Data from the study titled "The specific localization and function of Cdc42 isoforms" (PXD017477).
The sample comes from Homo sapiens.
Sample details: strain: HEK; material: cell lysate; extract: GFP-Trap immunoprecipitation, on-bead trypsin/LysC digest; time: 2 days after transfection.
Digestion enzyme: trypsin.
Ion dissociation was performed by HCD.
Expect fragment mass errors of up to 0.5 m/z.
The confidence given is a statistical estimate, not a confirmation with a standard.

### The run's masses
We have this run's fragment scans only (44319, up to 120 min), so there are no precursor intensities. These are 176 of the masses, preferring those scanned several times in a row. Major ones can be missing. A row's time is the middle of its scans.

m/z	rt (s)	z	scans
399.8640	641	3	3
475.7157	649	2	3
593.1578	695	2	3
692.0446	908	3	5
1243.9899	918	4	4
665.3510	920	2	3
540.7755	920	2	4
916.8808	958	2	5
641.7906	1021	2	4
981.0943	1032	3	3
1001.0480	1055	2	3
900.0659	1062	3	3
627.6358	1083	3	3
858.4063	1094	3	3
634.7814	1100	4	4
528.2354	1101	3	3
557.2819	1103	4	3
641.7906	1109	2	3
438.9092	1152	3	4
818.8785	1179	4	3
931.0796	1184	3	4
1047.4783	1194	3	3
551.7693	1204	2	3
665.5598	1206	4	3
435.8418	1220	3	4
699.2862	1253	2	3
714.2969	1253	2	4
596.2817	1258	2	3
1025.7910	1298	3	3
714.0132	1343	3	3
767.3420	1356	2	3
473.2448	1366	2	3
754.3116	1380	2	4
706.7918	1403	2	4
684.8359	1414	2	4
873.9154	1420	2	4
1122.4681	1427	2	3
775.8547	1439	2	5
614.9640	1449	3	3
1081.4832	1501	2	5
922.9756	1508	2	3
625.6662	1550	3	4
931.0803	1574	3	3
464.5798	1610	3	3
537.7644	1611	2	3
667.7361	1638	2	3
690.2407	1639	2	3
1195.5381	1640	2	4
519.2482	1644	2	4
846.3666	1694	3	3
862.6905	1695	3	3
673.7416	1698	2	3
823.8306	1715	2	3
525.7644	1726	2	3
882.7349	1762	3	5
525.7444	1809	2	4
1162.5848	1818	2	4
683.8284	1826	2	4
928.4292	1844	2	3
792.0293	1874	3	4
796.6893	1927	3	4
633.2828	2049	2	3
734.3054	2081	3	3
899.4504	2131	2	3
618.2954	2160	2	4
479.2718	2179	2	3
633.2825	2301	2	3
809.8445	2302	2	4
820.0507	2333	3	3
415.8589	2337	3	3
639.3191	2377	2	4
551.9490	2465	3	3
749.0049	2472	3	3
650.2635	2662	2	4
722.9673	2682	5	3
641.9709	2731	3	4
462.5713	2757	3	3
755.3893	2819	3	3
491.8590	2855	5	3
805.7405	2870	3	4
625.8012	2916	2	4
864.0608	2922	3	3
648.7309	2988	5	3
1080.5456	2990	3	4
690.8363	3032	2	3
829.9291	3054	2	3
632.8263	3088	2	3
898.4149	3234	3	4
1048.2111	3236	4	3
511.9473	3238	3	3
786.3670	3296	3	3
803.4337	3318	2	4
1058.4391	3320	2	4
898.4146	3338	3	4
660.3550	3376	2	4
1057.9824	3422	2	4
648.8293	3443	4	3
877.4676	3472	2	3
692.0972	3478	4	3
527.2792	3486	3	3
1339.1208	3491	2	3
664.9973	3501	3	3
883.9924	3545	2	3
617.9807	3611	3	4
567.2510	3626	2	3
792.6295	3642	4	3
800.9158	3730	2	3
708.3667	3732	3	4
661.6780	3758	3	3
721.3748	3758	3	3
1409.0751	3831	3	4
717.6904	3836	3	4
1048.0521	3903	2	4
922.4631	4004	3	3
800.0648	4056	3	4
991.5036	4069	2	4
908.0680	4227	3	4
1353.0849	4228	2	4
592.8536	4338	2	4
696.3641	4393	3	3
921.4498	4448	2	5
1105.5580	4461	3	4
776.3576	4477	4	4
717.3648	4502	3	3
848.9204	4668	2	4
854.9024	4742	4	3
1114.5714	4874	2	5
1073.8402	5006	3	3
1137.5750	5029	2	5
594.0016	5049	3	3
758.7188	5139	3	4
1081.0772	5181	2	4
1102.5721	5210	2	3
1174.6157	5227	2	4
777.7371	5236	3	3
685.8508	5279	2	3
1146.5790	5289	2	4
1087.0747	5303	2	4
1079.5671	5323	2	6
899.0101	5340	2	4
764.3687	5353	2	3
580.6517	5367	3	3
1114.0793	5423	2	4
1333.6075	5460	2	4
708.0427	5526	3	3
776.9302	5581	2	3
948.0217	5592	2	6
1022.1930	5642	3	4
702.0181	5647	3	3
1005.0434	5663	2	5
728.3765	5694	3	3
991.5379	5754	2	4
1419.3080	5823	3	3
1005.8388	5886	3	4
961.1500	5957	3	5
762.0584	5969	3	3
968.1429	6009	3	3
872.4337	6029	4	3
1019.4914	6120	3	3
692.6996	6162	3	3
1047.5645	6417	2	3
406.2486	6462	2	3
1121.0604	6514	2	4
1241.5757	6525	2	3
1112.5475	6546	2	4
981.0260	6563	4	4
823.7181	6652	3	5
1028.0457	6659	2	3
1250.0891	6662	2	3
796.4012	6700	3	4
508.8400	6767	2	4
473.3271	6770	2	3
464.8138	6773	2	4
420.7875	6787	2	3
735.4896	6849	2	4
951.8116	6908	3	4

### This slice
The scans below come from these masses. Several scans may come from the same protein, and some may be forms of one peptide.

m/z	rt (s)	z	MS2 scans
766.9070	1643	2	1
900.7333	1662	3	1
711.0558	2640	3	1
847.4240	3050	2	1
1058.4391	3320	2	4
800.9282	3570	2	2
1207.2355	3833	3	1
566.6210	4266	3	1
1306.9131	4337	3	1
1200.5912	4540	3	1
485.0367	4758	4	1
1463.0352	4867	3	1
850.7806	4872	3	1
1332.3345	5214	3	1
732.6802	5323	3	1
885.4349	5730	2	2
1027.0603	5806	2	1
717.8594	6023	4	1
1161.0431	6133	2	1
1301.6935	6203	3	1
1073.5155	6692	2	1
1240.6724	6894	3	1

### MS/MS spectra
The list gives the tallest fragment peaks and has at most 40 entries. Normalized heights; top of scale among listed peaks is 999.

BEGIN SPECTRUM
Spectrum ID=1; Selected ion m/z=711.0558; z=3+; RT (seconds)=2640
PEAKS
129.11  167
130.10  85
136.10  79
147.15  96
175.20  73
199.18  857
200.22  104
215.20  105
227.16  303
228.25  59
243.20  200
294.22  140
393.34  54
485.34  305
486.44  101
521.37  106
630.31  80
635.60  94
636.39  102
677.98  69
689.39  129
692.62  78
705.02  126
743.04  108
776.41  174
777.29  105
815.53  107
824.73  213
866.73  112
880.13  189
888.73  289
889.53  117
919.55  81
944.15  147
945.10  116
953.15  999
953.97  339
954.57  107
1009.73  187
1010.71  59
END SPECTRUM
ID: LIEQYALREEHIDKVFK (confident)
Source protein: Gamma-taxilin (TXLNG, Q9NUQ3)
Peak labels: 129.11 [y1-H2O], 136.10 [immonium Y], 147.15 [y1], 199.18 [a2], 227.16 [b2], 294.22 [y2], 393.34 [y3], 485.34 [b8-H2O++], 521.37 [y4], 636.39 [y5], 743.04 [y12++], 815.53 [y13-H2O++], 824.73 [y13++], 888.73 [y14++], 919.55 [b15++], 944.15 [y15-H2O++], 953.15 [y15++], 1009.73 [y16++]

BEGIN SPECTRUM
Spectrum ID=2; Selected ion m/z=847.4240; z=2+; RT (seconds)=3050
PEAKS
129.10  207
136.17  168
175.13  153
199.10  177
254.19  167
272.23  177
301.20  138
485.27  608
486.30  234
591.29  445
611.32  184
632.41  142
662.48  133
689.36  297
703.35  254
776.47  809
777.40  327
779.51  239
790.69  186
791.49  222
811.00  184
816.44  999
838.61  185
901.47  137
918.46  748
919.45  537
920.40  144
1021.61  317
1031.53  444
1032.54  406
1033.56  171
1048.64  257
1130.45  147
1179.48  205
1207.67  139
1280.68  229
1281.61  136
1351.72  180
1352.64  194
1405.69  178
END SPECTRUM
ID: ISAAATFIQHECFQK (probable)
Source protein: Plakophilin-2 (PKP2, Q99959)
Peak labels: 129.10 [y1-H2O], 254.19 [b3-H2O], 272.23 [b3], 662.48 [b7], 791.49 [y6], 838.61 [prec-H2O++], 901.47 [y7-H2O], 919.45 [y7], 920.40 [y7 iso1], 1032.54 [y8], 1033.56 [y8 iso1], 1179.48 [y9], 1280.68 [y10], 1281.61 [y10 iso1], 1351.72 [y11], 1405.69 [y12-NH3]

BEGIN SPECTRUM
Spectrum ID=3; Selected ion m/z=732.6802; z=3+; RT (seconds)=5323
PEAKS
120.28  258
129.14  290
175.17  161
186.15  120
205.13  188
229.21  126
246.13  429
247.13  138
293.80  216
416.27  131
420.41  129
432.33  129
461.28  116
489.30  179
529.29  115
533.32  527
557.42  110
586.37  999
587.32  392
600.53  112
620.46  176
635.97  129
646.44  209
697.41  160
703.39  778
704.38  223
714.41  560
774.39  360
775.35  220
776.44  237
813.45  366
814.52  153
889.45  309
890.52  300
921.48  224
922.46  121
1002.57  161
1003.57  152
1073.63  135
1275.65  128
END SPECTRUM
ID: KICALDD[-18.0106]NVCM[+15.9949]AFAGLTADAR (unlikely) / KICALD[-18.0106]DNVCM[+15.9949]AFAGLTADAR (unlikely)
Source protein: Proteasome subunit alpha type-7 (PSMA7, O14818), if the peptide is right
Peak labels under the best match: 120.28 [immonium F], 175.17 [y1], 229.21 [y2-NH3], 246.13 [y2], 416.27 [b4], 432.33 [y4], 461.28 [y9++], 529.29 [b5 or b10++], 533.32 [y5], 646.44 [y6], 703.39 [y7], 704.38 [y7 iso1], 774.39 [y8], 775.35 [y8 iso1], 921.48 [y9], 922.46 [y9 iso1], 1002.57 [b20-H2O++], 1275.65 [b12]

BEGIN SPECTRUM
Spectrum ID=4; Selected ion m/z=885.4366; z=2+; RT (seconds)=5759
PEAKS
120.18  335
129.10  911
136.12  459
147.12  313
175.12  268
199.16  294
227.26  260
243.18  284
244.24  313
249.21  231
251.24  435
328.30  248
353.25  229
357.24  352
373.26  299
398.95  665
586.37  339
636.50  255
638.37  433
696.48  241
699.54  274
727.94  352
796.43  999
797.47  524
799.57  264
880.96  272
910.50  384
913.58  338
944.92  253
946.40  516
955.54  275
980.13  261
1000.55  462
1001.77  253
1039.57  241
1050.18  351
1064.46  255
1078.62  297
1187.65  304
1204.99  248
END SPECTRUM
ID: ENNNNNEKVLDLEPK (probable)
Source protein: Coilin (COIL, P38432)
Peak labels: 129.10 [y1-H2O], 147.12 [y1], 227.26 [b2-NH3 or y2-NH3], 244.24 [y2 or b2], 373.26 [y3], 586.37 [b5], 696.48 [y6-H2O], 699.54 [b12++], 1039.57 [b9-NH3]

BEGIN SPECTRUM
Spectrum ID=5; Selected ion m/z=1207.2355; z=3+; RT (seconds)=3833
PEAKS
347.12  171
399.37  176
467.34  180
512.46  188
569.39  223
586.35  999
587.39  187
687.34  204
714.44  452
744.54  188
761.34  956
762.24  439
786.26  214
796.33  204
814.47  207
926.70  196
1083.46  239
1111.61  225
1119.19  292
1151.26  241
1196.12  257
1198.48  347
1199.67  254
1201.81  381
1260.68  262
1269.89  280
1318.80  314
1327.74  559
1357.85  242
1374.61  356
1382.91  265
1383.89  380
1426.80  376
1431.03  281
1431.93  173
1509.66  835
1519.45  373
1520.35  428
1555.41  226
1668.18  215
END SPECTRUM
ID: IGVGGGAASSVQVQGDNTSDLDFGAVQRGDPEMEQK (probable)
Source protein: Phosphoribosylformylglycinamidine synthase (PFAS, O15067)
Peak labels: 467.34 [y8++], 512.46 [b7], 761.34 [y6], 762.24 [y6 iso1], 796.33 [y14++], 1083.46 [b13], 1119.19 [y20++], 1196.12 [y22-H2O++], 1318.80 [y24++], 1382.91 [y25++], 1383.89 [b16], 1519.45 [y28++]

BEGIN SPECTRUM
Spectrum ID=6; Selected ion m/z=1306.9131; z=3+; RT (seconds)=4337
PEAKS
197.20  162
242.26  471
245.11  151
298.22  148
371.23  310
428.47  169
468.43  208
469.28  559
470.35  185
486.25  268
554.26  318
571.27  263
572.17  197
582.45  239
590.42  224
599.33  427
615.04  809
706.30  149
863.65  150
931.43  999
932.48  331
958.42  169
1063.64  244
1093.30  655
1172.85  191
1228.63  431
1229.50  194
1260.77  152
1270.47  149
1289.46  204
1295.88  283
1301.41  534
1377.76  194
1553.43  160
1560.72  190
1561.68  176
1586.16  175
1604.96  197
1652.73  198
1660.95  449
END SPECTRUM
ID: QLEDILSTYCVDNNQGGPGEDGAQGEPAEPEDAEKSR (probable)
Source protein: Alpha-taxilin (TXLNA, P40222)
Peak labels: 242.26 [b2], 245.11 [y2-NH3], 371.23 [b3], 469.28 [b4-NH3], 470.35 [b4-NH3 iso1], 486.25 [b4], 571.27 [a5], 590.42 [y5], 599.33 [b5], 615.04 [y11++], 931.43 [y8], 932.48 [y8 iso1], 958.42 [y18++], 1063.64 [y21++ or b9], 1228.63 [y11], 1229.50 [y11 iso1], 1270.47 [y25++], 1560.72 [y30++], 1660.95 [y32++]

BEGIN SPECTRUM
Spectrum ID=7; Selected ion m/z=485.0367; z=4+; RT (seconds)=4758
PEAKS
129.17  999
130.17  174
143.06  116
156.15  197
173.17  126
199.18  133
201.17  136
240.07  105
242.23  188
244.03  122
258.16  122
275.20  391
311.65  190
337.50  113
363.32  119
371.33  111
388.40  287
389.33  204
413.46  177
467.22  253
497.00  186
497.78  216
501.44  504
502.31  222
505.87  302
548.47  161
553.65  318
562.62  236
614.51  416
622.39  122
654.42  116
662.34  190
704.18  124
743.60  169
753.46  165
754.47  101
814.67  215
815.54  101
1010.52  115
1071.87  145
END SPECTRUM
ID: KDGALHMIGSLAEILLKK (confident)
Source protein: Importin-7 (IPO7, O95373)
Peak labels: 129.17 [y1-H2O], 275.20 [y2], 371.33 [y3-NH3], 388.40 [y3], 497.00 [b10-H2O++], 501.44 [y4], 502.31 [y4 iso1], 505.87 [b10++], 553.65 [b11-H2O++], 562.62 [b11++], 614.51 [y5], 622.39 [b6], 662.34 [b13++], 743.60 [y6], 753.46 [b7], 754.47 [b7 iso1], 814.67 [y7], 815.54 [y7 iso1], 1010.52 [b10], 1071.87 [y10]

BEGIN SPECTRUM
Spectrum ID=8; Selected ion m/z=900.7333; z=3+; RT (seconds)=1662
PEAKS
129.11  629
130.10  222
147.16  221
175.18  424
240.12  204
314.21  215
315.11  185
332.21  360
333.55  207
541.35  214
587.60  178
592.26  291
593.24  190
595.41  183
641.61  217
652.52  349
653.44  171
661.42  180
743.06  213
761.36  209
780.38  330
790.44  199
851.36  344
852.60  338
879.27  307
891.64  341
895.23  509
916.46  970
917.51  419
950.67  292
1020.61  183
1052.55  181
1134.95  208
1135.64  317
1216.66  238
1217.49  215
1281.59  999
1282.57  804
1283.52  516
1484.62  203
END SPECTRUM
ID: SSEKNEDFAAHPGEDAVPTGPDCQAK (probable)
Source protein: A-kinase anchor protein 12 (AKAP12, Q02952)
Peak labels: 129.11 [y1-H2O], 147.16 [y1], 175.18 [b2], 541.35 [y16+++], 661.42 [y6], 743.06 [y15++], 790.44 [b7], 895.23 [prec-H2O+++], 916.46 [y9], 917.51 [y9 iso1], 1020.61 [b20++], 1134.95 [y22++], 1216.66 [b11], 1217.49 [b11 iso1], 1484.62 [y15]

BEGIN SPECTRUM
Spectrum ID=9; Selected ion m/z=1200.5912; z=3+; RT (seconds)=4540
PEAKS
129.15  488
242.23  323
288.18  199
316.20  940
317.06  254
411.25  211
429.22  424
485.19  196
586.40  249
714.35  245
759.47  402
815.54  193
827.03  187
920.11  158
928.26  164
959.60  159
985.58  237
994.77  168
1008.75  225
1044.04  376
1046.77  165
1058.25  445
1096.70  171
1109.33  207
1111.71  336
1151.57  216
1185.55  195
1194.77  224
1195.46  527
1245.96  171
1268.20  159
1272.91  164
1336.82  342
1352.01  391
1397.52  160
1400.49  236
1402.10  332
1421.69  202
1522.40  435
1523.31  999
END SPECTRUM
ID: EWIKPIMFSGGIGSMEADHISKEAPEPGMEVVK (probable)
Source protein: Phosphoribosylformylglycinamidine synthase (PFAS, O15067)
Peak labels: 129.15 [y1-H2O], 288.18 [a2], 316.20 [b2], 411.25 [b3-H2O], 429.22 [b3], 586.40 [b10-H2O++], 759.47 [y7], 985.58 [y9], 1044.04 [b19++], 1058.25 [y30+++], 1185.55 [y11], 1194.77 [prec-H2O+++], 1272.91 [b23++], 1352.01 [y26++], 1522.40 [y29++]

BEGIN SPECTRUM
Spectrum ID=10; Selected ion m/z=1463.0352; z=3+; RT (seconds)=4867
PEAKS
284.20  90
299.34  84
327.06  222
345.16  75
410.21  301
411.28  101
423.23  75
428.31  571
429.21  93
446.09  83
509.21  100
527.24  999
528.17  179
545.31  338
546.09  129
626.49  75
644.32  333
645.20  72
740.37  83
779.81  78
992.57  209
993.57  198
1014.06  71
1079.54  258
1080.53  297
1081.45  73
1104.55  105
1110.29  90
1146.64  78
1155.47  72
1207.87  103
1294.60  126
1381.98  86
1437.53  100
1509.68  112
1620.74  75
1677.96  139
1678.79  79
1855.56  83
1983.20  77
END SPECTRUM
ID: no peptide assigned

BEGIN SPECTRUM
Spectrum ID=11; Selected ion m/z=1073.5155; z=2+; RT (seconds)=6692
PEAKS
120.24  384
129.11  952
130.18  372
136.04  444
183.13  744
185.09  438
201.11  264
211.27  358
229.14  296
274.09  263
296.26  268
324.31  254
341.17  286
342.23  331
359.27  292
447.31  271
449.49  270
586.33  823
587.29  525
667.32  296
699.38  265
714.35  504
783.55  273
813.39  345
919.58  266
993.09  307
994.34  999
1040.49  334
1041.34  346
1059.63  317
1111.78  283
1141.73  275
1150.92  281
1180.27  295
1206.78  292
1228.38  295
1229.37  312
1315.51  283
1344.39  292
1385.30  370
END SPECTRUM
ID: GCLLIAEMSSTGSLATGDYTR (probable)
Source protein: Uridine 5'-monophosphate synthase (UMPS, P11172)
Peak labels: 136.04 [immonium Y], 274.09 [b3], 359.27 [a4], 783.55 [y7], 813.39 [b8-H2O], 1040.49 [y10], 1141.73 [y11], 1228.38 [y12], 1315.51 [y13]

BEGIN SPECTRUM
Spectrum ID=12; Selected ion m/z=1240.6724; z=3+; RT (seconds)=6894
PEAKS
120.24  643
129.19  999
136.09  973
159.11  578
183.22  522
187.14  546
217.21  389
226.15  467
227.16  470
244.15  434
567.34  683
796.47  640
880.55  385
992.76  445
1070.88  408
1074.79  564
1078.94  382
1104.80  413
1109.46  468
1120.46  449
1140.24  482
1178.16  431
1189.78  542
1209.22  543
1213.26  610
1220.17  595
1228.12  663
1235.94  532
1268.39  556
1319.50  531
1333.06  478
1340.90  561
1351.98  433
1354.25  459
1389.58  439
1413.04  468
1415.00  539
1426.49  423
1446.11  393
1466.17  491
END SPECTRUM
ID: unidentified

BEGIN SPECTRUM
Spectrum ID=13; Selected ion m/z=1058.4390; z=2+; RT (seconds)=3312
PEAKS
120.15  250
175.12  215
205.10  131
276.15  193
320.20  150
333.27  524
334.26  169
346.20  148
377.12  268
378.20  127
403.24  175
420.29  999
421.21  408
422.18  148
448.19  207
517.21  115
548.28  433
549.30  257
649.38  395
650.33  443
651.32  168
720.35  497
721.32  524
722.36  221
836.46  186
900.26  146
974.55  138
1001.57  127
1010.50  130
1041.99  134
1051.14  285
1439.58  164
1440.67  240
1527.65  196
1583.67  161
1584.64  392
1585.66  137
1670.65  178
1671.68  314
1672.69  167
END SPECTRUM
ID: no peptide assigned

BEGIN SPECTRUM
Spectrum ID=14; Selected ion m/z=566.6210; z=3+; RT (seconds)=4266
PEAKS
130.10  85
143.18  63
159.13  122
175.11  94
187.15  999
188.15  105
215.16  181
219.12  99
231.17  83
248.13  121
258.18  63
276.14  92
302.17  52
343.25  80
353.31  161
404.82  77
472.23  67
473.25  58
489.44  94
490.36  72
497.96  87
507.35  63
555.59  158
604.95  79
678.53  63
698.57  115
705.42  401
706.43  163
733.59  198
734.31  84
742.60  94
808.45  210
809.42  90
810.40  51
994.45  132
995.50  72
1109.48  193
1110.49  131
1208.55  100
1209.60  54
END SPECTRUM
ID: TIQFVDWCPTGFKVG (probable)
Source protein: Tubulin alpha-1A chain (TUBA1A, Q71U36) (or a close relative)
Peak labels: 159.13 [immonium W], 175.11 [y2], 187.15 [a2], 215.16 [b2], 343.25 [b3], 353.31 [y7++], 404.82 [y8++], 472.23 [b4-H2O], 497.96 [y9++], 507.35 [y5], 555.59 [y10++], 604.95 [y11++], 678.53 [y12++], 698.57 [b12++], 705.42 [y7], 706.43 [y7 iso1], 733.59 [y13-H2O++], 742.60 [y13++], 808.45 [y8], 809.42 [y8 iso1], 994.45 [y9], 995.50 [y9 iso1], 1109.48 [y10], 1110.49 [y10 iso1], 1208.55 [y11], 1209.60 [y11 iso1]

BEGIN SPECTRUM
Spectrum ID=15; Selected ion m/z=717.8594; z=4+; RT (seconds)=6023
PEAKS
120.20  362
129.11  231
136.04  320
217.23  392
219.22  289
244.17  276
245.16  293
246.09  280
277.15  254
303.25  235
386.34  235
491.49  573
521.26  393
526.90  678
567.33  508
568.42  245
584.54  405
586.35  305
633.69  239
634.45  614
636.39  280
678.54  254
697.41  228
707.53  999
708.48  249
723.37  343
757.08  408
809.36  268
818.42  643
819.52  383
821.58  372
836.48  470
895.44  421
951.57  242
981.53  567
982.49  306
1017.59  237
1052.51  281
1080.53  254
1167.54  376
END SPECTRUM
ID: QIHEGASLPFFEVFVDAPLHVCEQR (probable)
Source protein: Bifunctional 3'-phosphoadenosine 5'-phosphosulfate synthase 1 (PAPSS1, O43252)
Peak labels: 120.20 [immonium F], 303.25 [y2], 386.34 [y6++], 491.49 [y8++], 526.90 [y9++], 584.54 [y10++], 634.45 [y5], 636.39 [b6], 707.53 [y12++], 723.37 [b7], 757.08 [y13++], 818.42 [b8-H2O], 819.52 [b8-H2O iso1], 821.58 [y14++], 836.48 [b8], 981.53 [y8], 982.49 [y8 iso1], 1052.51 [y9], 1080.53 [b10], 1167.54 [y10]

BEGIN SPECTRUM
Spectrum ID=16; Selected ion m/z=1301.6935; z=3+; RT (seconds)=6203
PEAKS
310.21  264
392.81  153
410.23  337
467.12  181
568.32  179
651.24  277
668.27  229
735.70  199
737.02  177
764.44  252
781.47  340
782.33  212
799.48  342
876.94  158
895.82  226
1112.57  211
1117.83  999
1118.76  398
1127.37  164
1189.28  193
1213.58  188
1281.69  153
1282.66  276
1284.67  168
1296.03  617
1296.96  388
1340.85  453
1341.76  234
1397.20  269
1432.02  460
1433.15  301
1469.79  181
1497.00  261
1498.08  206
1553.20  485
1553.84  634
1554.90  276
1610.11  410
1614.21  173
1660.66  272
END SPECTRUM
ID: D[-18.0106]GNASGTTLLEALDCILPPTRPTDKPLRLPLQDVYK (unlikely) / DGNAS[-18.0106]GTTLLEALDCILPPTRPTDKPLRLPLQDVYK (unlikely)
Source protein: Elongation factor 1-alpha 1 (EEF1A1, P68104) (or a close relative), if the peptide is right
Peak labels under the best match: 310.21 [y2], 410.23 [b5-NH3], 467.12 [b6-NH3], 568.32 [b7-NH3], 668.27 [b8-H2O], 735.70 [y12++], 781.47 [b9-H2O], 782.33 [b9-H2O iso1], 799.48 [b9], 1112.57 [b12], 1117.83 [y19++], 1127.37 [b32+++], 1281.69 [b25++], 1282.66 [y22++], 1296.03 [prec-H2O+++], 1340.85 [b14], 1432.02 [y25++], 1469.79 [y12], 1553.20 [y27++]

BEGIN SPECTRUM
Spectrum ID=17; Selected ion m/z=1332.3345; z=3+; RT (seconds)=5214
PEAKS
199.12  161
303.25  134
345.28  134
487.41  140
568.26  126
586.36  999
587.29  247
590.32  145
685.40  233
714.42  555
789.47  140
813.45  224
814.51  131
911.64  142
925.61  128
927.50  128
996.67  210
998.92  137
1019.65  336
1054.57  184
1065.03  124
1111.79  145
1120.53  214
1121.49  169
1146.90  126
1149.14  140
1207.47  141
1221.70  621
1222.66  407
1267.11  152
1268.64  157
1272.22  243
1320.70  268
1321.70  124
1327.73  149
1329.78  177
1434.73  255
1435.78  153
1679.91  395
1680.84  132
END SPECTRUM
ID: VVGQTTPESFEKAPQVTESIESSELVTTCQAETLAGVK at M+1 (possible)
Source protein: A-kinase anchor protein 12 (AKAP12, Q02952), if the peptide is right
Peak labels: 199.12 [b2], 303.25 [y3], 487.41 [y5], 568.26 [b6-H2O], 586.36 [b6], 587.29 [b6 iso1], 1019.65 [y10], 1065.03 [b20++], 1120.53 [y11], 1121.49 [y11 iso1], 1221.70 [y12], 1222.66 [y12 iso1], 1272.22 [b24-H2O++], 1320.70 [y13], 1321.70 [y13 iso1]

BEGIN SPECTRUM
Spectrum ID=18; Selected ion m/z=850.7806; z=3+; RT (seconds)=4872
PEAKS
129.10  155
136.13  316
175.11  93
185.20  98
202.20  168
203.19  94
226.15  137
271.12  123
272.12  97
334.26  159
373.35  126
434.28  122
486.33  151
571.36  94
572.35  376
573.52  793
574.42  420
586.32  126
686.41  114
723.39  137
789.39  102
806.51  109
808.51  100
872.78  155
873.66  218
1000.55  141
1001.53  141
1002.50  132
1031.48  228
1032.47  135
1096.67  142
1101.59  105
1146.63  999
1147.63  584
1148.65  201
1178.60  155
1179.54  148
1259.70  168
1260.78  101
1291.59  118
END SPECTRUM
ID: LGYAGNTEPQFIIPSCIAIKESAK (probable)
Source protein: Actin-related protein 3 (ACTR3, P61158)
Peak labels: 129.10 [y1-H2O], 136.13 [immonium Y], 334.26 [b3], 434.28 [y4 or a5], 789.39 [b8-NH3], 806.51 [b8], 1031.48 [b10], 1032.47 [b10 iso1], 1146.63 [y11], 1147.63 [y11 iso1], 1178.60 [b11], 1259.70 [y12], 1260.78 [y12 iso1], 1291.59 [b12]

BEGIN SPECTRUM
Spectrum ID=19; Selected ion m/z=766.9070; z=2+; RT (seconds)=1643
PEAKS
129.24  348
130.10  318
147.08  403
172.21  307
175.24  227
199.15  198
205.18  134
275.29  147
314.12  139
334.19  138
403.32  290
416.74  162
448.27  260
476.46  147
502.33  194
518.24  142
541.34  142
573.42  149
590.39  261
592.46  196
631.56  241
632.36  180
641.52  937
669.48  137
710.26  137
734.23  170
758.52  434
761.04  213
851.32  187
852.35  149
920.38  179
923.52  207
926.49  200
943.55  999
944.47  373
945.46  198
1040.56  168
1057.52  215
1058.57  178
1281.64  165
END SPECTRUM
ID: LGTGFNPNTLDKQK (confident)
Source protein: Dedicator of cytokinesis protein 7 (DOCK7, Q96N67)
Peak labels: 129.24 [y1-H2O], 147.08 [y1], 275.29 [y2], 403.32 [y3], 448.27 [a5], 476.46 [b5], 518.24 [y4], 573.42 [b6-NH3], 590.39 [b6], 631.56 [y5 or y11++], 669.48 [b7-H2O], 710.26 [y13++], 926.49 [y8-NH3], 943.55 [y8], 944.47 [y8 iso1], 1040.56 [y9-NH3], 1057.52 [y9], 1058.57 [y9 iso1]

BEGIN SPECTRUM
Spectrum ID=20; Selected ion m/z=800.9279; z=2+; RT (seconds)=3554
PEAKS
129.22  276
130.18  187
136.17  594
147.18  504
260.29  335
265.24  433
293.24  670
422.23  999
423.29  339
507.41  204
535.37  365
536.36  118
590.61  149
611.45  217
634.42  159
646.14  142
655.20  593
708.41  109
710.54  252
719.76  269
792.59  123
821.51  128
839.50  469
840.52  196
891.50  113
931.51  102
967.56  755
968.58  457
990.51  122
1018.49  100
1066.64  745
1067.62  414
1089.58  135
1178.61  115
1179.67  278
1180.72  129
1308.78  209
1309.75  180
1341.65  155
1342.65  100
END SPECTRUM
ID: YEEIVKEVSTYIK (confident)
Source protein: Elongation factor 1-alpha 1 (EEF1A1, P68104) (or a close relative)
Peak labels: 129.22 [y1-H2O], 147.18 [y1], 260.29 [y2], 265.24 [a2], 293.24 [b2], 422.23 [b3], 507.41 [y4-NH3 or a4], 535.37 [b4], 536.36 [b4 iso1], 590.61 [y10++], 611.45 [y5], 634.42 [b5], 646.14 [y11-H2O++], 655.20 [y11++], 710.54 [y6], 719.76 [y12++], 821.51 [y7-H2O], 839.50 [y7], 840.52 [y7 iso1], 891.50 [b7], 967.56 [y8], 968.58 [y8 iso1], 990.51 [b8], 1066.64 [y9], 1067.62 [y9 iso1], 1178.61 [b10], 1179.67 [y10], 1180.72 [y10 iso1], 1308.78 [y11], 1309.75 [y11 iso1], 1341.65 [b11], 1342.65 [b11 iso1]

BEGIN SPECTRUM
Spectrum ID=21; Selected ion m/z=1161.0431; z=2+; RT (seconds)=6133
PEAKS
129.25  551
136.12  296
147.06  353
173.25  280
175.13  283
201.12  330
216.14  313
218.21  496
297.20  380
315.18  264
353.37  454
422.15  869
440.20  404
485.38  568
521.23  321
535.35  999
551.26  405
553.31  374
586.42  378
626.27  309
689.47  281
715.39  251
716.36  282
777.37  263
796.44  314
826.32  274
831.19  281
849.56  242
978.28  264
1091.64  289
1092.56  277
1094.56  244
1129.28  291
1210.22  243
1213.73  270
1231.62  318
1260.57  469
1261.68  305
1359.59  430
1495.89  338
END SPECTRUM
ID: [-17.0265]-QQLSLYMDKFEEFQTTMAK (confident)
Source protein: Gamma-taxilin (TXLNG, Q9NUQ3)
Peak labels: 129.25 [y1-H2O], 136.12 [immonium Y], 147.06 [y1], 218.21 [y2], 353.37 [b3], 422.15 [b4-H2O], 440.20 [b4], 535.35 [b5-H2O], 551.26 [y5], 553.31 [b5], 716.36 [b6], 826.32 [y7], 1231.62 [y10], 1359.59 [y11], 1495.89 [b12]

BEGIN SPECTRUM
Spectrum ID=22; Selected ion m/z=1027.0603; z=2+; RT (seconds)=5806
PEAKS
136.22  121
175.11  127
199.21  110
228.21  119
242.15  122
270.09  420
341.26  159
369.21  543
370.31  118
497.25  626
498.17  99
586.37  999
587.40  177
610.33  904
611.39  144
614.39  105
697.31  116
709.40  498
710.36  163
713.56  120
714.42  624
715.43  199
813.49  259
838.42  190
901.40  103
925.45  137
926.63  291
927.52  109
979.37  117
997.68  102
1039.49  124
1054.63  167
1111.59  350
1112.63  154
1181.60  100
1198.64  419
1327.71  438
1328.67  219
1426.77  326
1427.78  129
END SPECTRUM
ID: TLMGALKLNLGGAPEGPAGTGK (probable)
Source protein: Dynein axonemal heavy chain 3 (DNAH3, Q8TD57)
Peak labels: 587.40 [y7 or b6], 697.31 [b7-H2O], 715.43 [b7], 813.49 [y9], 925.45 [b9-NH3 or b20++], 1111.59 [y13]

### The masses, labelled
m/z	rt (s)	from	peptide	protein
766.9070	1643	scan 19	LGTGFNPNTLDKQK	DOCK7
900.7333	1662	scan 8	SSEKNEDFAAHPGEDAVPTGPDCQAK	AKAP12
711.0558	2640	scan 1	LIEQYALREEHIDKVFK	TXLNG
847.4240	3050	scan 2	ISAAATFIQHECFQK	PKP2
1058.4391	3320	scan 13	not assigned	-
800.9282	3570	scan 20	YEEIVKEVSTYIK	EEF1A1 (or a close relative)
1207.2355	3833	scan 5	IGVGGGAASSVQVQGDNTSDLDFGAVQRGDPEMEQK	PFAS
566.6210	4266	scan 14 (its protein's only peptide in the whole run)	TIQFVDWCPTGFKVG	TUBA1A (or a close relative) (rests on one peptide)
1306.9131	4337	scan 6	QLEDILSTYCVDNNQGGPGEDGAQGEPAEPEDAEKSR	TXLNA
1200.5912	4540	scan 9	EWIKPIMFSGGIGSMEADHISKEAPEPGMEVVK	PFAS
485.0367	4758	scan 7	KDGALHMIGSLAEILLKK	IPO7
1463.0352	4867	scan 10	not assigned	-
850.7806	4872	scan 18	LGYAGNTEPQFIIPSCIAIKESAK	ACTR3
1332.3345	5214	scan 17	VVGQTTPESFEKAPQVTESIESSELVTTCQAETLAGVK at M+1 (uncertain)	AKAP12, if the peptide is right
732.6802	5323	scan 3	KICALDD[-18.0106]NVCM[+15.9949]AFAGLTADAR (only a guess)	PSMA7, if the peptide is right
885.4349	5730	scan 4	ENNNNNEKVLDLEPK	COIL
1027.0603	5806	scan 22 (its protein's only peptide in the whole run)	TLMGALKLNLGGAPEGPAGTGK	DNAH3 (rests on one peptide)
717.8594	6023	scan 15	QIHEGASLPFFEVFVDAPLHVCEQR	PAPSS1
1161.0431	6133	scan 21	[-17.0265]-QQLSLYMDKFEEFQTTMAK	TXLNG
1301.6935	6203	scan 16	D[-18.0106]GNASGTTLLEALDCILPPTRPTDKPLRLPLQDVYK (only a guess)	EEF1A1 (or a close relative), if the peptide is right
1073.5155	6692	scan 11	GCLLIAEMSSTGSLATGDYTR	UMPS
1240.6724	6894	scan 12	not assigned	-

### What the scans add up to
- Scans 1 and 21: 2 peptides of Gamma-taxilin (TXLNG, Q9NUQ3). These scans cover residues 279-295 and 352-370 of its 528 residues.
- Scans 5 and 9: 2 peptides of Phosphoribosylformylglycinamidine synthase (PFAS, O15067). These scans cover residues 419-451 and 459-494 of its 1338 residues.